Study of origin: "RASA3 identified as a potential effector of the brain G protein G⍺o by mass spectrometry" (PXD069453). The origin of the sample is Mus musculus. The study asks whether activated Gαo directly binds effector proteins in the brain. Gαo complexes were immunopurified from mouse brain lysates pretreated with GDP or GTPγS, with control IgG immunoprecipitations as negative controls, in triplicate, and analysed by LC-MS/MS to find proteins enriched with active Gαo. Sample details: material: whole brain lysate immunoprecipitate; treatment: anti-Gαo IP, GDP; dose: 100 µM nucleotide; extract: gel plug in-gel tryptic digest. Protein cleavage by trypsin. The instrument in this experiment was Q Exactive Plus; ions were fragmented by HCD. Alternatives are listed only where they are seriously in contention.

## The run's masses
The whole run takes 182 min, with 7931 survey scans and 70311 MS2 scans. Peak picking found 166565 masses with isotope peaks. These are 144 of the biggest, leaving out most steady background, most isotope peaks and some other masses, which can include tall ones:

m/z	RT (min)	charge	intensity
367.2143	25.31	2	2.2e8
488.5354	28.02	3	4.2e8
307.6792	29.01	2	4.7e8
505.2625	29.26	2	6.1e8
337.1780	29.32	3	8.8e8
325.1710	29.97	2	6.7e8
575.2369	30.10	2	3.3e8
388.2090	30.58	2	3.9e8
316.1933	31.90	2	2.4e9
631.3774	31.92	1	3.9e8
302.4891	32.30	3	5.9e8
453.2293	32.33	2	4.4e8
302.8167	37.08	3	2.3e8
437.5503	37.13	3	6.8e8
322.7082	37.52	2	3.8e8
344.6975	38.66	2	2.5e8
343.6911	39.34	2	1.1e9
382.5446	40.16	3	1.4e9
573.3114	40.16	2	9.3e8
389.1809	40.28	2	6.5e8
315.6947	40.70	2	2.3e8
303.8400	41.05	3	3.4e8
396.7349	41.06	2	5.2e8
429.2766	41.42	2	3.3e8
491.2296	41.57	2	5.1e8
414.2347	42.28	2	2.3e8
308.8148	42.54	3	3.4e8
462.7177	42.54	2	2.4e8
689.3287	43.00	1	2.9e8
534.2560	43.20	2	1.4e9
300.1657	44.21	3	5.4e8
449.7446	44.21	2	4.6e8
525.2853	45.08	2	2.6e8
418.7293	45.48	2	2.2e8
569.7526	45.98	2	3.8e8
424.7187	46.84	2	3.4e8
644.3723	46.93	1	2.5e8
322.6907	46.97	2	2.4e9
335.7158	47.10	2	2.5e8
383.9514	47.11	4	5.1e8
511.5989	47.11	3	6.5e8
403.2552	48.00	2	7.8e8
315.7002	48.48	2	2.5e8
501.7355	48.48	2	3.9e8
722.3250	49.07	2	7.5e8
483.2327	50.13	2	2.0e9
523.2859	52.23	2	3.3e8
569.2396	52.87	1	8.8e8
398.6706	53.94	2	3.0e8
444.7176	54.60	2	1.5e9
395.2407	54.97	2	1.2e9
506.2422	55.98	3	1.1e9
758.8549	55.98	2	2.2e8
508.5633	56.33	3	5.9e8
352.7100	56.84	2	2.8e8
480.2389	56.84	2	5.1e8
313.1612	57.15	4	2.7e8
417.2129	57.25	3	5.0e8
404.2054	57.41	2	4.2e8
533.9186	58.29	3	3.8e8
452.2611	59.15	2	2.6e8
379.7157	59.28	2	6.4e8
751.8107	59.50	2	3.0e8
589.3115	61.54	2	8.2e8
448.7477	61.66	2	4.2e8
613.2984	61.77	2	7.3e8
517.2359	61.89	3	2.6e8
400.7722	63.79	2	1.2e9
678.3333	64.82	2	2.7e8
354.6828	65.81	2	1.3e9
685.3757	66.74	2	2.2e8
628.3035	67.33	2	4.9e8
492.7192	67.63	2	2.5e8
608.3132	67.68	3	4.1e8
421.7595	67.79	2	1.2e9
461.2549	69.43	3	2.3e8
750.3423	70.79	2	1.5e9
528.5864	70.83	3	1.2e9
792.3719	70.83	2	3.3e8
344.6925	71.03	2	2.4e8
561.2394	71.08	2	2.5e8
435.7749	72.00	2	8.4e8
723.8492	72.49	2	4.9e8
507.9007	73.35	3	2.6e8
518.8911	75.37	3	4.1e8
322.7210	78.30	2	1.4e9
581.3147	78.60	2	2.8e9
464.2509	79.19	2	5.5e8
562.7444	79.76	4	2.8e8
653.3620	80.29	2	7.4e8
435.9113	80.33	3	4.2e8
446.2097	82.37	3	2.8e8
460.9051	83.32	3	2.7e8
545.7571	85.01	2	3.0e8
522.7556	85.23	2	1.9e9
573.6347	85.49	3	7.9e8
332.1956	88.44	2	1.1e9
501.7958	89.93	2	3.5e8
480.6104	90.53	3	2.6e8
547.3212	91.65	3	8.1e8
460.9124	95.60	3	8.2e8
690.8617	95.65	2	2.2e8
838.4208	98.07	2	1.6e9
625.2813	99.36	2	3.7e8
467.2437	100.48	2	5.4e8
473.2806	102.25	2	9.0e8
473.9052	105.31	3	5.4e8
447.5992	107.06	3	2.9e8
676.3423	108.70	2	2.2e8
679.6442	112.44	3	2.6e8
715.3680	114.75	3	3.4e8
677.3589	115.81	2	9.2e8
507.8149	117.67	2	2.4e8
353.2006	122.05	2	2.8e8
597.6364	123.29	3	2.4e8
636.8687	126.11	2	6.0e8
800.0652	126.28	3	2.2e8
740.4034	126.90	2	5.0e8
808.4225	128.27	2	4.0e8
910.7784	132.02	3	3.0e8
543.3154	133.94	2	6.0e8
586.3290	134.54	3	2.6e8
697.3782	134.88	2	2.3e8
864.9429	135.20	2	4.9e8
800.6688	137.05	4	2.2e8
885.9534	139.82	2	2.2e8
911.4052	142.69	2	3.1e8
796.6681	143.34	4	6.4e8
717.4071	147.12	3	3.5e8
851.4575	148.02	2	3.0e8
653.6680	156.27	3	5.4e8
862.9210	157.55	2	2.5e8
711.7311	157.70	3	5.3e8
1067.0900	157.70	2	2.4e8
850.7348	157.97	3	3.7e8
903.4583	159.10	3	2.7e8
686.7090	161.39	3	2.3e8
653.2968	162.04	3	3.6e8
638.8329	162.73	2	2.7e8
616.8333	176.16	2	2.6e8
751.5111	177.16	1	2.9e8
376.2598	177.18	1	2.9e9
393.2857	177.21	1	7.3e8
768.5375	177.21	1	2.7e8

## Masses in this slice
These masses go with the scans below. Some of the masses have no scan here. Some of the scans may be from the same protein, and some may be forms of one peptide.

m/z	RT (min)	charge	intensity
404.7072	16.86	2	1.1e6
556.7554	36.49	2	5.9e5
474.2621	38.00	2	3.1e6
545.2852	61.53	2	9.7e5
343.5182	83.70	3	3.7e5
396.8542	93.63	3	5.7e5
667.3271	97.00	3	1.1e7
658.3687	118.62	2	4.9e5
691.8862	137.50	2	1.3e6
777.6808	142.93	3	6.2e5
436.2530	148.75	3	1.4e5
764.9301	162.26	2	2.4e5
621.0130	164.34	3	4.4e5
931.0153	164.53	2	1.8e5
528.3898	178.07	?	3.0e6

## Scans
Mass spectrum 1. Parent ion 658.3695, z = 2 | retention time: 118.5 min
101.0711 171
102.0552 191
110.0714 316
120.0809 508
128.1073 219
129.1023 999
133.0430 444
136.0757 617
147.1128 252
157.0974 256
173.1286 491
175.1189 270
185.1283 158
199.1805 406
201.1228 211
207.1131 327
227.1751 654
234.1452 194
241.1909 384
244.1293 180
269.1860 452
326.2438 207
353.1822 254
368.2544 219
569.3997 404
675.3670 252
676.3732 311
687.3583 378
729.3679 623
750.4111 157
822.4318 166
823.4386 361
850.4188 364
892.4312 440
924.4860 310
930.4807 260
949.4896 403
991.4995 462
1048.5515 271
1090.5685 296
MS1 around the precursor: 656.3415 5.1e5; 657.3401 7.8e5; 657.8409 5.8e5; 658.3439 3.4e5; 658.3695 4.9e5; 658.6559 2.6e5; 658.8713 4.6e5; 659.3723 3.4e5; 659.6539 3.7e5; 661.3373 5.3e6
What each peak is: y(1) 147.1128; y(5) 569.3997; b(2) 201.1228; y(1)-18 129.1023; a(2) 173.1286; E immonium 102.0552; C(cam) immonium 133.0430
Best candidate: SLC[+57.0215]SEAVPLLVK, 0.90

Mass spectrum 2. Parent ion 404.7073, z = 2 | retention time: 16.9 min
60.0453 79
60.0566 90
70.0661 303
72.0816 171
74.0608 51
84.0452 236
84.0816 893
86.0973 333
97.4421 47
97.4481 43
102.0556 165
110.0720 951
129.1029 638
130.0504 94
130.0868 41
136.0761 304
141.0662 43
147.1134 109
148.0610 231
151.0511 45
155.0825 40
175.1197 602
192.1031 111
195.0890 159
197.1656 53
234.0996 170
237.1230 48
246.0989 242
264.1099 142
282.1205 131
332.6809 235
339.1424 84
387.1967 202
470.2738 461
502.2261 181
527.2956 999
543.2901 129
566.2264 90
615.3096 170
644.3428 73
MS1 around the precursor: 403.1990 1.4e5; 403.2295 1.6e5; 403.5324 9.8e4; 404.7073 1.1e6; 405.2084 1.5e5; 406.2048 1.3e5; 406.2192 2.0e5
What each peak is: y(1) 175.1197; y(4) 470.2738; y(5) 527.2956; y(6)(2+) 332.6809; b(3) 282.1205; b(4) 339.1424; b(3)-18 264.1099; int GP 155.0825; int HG 195.0890; S immonium 60.0453; P immonium 70.0661; T immonium 74.0608; H immonium 110.0720
Best candidate: GSHGPPTR, 0.99

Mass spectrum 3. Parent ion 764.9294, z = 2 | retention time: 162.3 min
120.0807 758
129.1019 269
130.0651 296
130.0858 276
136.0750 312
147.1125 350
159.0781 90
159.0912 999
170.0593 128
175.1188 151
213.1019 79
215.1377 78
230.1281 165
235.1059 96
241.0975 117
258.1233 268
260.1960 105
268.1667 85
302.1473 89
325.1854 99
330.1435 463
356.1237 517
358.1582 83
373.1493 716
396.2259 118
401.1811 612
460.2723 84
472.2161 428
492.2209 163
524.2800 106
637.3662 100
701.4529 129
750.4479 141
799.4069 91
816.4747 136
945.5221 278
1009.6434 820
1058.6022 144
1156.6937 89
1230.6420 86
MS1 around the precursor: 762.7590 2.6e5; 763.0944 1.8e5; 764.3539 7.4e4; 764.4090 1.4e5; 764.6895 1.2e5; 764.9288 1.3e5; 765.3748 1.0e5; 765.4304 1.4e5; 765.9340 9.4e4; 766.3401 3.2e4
What each peak is: y(1) 147.1125; y(2) 260.1960; y(9) 1009.6434; b(2) 258.1233; b(3) 373.1493; y(1)-18 129.1019; y(1)-17 130.0858; a(2) 230.1281; int PGL 268.1667; int FPG 302.1473; int PGLQ 396.2259; int PGLQQ 524.2800; int PGLQQL 637.3662; F immonium 120.0807; W immonium 159.0912
Best candidate: WADFPGLQQLLLK, 0.90

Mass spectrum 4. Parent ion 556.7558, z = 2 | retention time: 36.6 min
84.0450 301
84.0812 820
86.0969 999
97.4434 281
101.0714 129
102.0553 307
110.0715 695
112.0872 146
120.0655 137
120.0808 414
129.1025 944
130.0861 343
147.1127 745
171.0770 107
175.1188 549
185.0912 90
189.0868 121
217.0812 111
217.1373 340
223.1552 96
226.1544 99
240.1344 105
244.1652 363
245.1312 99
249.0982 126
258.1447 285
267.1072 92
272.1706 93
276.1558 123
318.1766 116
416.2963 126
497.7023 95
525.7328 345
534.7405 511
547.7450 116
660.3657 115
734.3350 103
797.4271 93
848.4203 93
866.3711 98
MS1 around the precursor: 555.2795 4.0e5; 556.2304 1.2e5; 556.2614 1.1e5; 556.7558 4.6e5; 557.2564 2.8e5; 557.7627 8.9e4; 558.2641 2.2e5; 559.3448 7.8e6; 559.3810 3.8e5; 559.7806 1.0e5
What each peak is: no ion series assigned
Best candidate: not identified

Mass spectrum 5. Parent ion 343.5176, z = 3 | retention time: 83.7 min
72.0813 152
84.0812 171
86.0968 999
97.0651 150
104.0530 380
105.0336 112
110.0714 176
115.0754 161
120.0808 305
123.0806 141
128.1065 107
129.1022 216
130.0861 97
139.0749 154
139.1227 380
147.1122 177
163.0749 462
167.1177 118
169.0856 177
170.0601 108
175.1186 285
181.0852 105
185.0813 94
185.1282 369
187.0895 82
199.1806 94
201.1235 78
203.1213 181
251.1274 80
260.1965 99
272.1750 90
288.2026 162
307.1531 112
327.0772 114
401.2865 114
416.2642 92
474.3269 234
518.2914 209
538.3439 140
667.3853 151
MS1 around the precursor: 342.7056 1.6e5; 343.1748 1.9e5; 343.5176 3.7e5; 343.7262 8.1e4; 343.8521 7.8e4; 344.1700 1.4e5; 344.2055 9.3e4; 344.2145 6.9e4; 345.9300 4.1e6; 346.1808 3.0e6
What each peak is: y(1) 175.1186; y(2) 288.2026; y(3) 401.2865; y(4) 538.3439; y(5) 667.3853; V immonium 72.0813; L/I immonium 86.0968; M immonium 104.0530; H immonium 110.0714
Best candidate: MMVEHLLR, 0.99

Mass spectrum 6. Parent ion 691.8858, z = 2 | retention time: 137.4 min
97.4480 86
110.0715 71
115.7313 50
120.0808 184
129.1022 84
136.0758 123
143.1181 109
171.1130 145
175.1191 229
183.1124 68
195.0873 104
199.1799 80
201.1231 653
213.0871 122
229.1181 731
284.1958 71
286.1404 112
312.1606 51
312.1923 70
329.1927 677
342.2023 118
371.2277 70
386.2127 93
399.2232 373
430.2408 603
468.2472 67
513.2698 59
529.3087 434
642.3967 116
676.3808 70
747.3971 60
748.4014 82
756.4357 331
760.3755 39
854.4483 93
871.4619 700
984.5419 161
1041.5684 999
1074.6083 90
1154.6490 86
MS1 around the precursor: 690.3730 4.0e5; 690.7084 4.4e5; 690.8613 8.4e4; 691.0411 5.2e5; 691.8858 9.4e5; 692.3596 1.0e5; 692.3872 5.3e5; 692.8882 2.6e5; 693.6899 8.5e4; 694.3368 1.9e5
What each peak is: y(1) 175.1191; y(3) 329.1927; y(4) 430.2408; y(5) 529.3087; y(6) 642.3967; y(7) 756.4357; y(8) 871.4619; y(9) 984.5419; y(10) 1041.5684; y(11) 1154.6490; b(2) 229.1181; b(3) 342.2023; b(4) 399.2232; a(2) 201.1231; a(4) 371.2277; int IG-28 143.1181; int IG 171.1130; int LIG 284.1958; int GID 286.1404
Best candidate: DLIGIDNLVTPGR, 0.99

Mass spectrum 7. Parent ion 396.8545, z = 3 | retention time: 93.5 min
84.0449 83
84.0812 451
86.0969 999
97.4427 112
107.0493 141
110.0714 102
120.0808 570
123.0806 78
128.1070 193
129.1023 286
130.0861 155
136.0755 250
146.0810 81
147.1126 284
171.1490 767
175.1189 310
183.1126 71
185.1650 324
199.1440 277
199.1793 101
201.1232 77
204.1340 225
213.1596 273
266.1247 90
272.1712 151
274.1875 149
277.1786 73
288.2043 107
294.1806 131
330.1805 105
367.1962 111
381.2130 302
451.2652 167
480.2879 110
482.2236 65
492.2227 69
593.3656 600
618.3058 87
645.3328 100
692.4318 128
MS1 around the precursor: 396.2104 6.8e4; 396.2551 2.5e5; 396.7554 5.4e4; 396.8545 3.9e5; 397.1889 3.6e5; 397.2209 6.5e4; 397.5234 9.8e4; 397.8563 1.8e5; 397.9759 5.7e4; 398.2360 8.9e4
What each peak is: no ion series assigned
Best candidate: unassigned

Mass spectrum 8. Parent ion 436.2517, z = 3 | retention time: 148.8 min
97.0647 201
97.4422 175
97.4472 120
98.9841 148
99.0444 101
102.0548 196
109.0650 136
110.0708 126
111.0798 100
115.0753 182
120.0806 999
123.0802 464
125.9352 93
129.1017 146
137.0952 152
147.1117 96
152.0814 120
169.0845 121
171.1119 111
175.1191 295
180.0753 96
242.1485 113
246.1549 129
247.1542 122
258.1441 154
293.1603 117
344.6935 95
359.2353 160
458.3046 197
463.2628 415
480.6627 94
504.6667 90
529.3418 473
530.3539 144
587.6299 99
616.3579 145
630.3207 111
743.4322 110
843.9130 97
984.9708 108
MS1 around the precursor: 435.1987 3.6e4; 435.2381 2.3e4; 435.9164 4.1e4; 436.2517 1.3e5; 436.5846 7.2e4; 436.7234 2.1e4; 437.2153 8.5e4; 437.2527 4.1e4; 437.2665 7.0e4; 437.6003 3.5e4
What each peak is: y(1) 175.1191; y(2) 246.1549; y(3) 359.2353; y(4) 458.3046; y(5) 529.3418; b(5) 630.3207; F immonium 120.0806
Best candidate: KLC[+57.0215]DIFAVLAR with an M+1 precursor, 0.99

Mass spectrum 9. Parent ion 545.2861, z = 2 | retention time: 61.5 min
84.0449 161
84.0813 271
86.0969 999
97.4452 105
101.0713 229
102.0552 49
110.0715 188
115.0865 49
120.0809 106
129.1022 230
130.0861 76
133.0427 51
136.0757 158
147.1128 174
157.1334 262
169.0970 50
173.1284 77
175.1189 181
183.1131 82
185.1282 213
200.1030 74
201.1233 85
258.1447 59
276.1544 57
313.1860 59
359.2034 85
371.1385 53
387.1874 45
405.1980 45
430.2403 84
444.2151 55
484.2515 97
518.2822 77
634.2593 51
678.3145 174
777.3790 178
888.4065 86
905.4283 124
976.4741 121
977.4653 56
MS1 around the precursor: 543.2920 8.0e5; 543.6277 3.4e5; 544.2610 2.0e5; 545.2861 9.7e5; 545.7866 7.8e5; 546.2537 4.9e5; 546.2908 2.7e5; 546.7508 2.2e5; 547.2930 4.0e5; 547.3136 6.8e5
What each peak is: y(1) 147.1128; y(2) 276.1544; y(3) 405.1980; y(4) 518.2822; y(5) 678.3145; y(6) 777.3790; y(7) 905.4283; y(8) 976.4741; b(2) 185.1282; b(3) 313.1860; y(1)-18 129.1022; y(1)-17 130.0861; y(2)-18 258.1447; y(3)-18 387.1874; y(7)-17 888.4065; y(7)-18(2+) 444.2151; a(2) 157.1334; int AQ 200.1030; E-18 immonium 84.0449; K-17 immonium 84.0813; L/I immonium 86.0969; Q immonium 101.0713; E immonium 102.0552; C(cam) immonium 133.0427
Best candidate: IAQVC[+57.0215]LEEK, 0.99

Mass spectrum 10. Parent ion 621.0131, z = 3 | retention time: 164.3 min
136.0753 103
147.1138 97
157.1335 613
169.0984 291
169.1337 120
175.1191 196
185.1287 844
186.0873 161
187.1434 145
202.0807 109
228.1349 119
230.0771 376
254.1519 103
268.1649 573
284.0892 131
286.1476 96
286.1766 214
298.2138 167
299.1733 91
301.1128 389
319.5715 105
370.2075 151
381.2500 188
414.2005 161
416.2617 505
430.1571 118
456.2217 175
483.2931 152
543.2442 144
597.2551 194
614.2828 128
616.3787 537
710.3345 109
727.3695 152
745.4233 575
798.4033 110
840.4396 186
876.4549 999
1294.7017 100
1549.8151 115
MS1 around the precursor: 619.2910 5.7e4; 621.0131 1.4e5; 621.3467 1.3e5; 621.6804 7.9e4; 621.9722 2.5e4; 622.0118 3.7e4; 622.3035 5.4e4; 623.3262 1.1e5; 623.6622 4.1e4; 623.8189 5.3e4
What each peak is: y(1) 175.1191; y(3) 416.2617; y(5) 616.3787; y(6) 745.4233; y(7) 876.4549; b(2) 185.1287; b(3) 286.1766; b(3)-18 268.1649; b(4)-18 381.2500; a(2) 157.1335; int PA 169.0984
Best candidate: IATIPAFGTIMETVIQR, 0.99

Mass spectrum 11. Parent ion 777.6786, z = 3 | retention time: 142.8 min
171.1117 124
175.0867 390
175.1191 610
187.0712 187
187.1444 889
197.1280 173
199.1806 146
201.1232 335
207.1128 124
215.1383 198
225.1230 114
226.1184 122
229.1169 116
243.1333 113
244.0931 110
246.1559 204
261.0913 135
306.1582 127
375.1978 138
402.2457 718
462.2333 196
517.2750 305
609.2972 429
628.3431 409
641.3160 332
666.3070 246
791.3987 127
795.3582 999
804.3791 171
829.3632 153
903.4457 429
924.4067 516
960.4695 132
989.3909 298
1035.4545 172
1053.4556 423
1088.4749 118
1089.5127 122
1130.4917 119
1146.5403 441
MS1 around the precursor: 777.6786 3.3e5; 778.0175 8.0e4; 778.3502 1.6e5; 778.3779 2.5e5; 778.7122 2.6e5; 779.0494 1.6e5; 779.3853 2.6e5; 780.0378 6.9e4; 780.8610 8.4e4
What each peak is: no ion series assigned
Best candidate: not identified

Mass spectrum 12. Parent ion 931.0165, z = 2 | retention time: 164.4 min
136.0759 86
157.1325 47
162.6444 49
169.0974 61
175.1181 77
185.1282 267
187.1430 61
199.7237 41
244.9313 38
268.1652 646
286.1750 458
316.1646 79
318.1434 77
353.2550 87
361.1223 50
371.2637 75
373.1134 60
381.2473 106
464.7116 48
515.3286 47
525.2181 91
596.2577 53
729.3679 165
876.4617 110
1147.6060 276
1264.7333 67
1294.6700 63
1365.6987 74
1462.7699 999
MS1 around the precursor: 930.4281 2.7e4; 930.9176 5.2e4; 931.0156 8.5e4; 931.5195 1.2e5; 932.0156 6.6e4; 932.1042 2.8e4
Same neutral mass as scan 10, in a different charge state and at about the same time. The peaks in common include that scan's b(2), b(3), y(1) and y(7).
What each peak is: y(1) 175.1181; y(4) 515.3286; y(7) 876.4617; y(10) 1147.6060; y(11) 1294.6700; y(12) 1365.6987; y(13) 1462.7699; b(2) 185.1282; b(3) 286.1750; b(3)-18 268.1652; b(4)-18 381.2473; a(2) 157.1325; int PA 169.0974; int PAF 316.1646
Best candidate: IATIPAFGTIMETVIQR, 0.99

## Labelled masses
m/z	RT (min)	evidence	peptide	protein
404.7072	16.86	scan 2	GSHGPPTR	Rph3a
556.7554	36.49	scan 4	unknown	-
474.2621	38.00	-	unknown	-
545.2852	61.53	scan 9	IAQVC[+57.0215]LEEK	Fry
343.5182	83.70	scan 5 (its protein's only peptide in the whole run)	MMVEHLLR	Maea (rests on one peptide)
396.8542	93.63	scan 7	unknown	-
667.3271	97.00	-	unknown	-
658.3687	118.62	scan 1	SLC[+57.0215]SEAVPLLVK	Ranbp6
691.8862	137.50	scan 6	DLIGIDNLVTPGR	Farp1
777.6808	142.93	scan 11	unknown	-
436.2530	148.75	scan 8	KLC[+57.0215]DIFAVLAR with an M+1 precursor	Ranbp6
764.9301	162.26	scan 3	WADFPGLQQLLLK	Fry
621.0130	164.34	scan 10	IATIPAFGTIMETVIQR	Relch
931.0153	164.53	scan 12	IATIPAFGTIMETVIQR	Relch
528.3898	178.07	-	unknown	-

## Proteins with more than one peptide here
- Scans 1 and 8: 2 peptides of Ran-binding protein 6 (Ranbp6, Q8BIV3). These scans cover residues 116-126 and 950-961 of its 1105 residues.
- Scans 3 and 9: 2 peptides of Protein furry homolog (Fry, E9Q8I9). These scans cover residues 2102-2114 and 2178-2186 of its 3020 residues.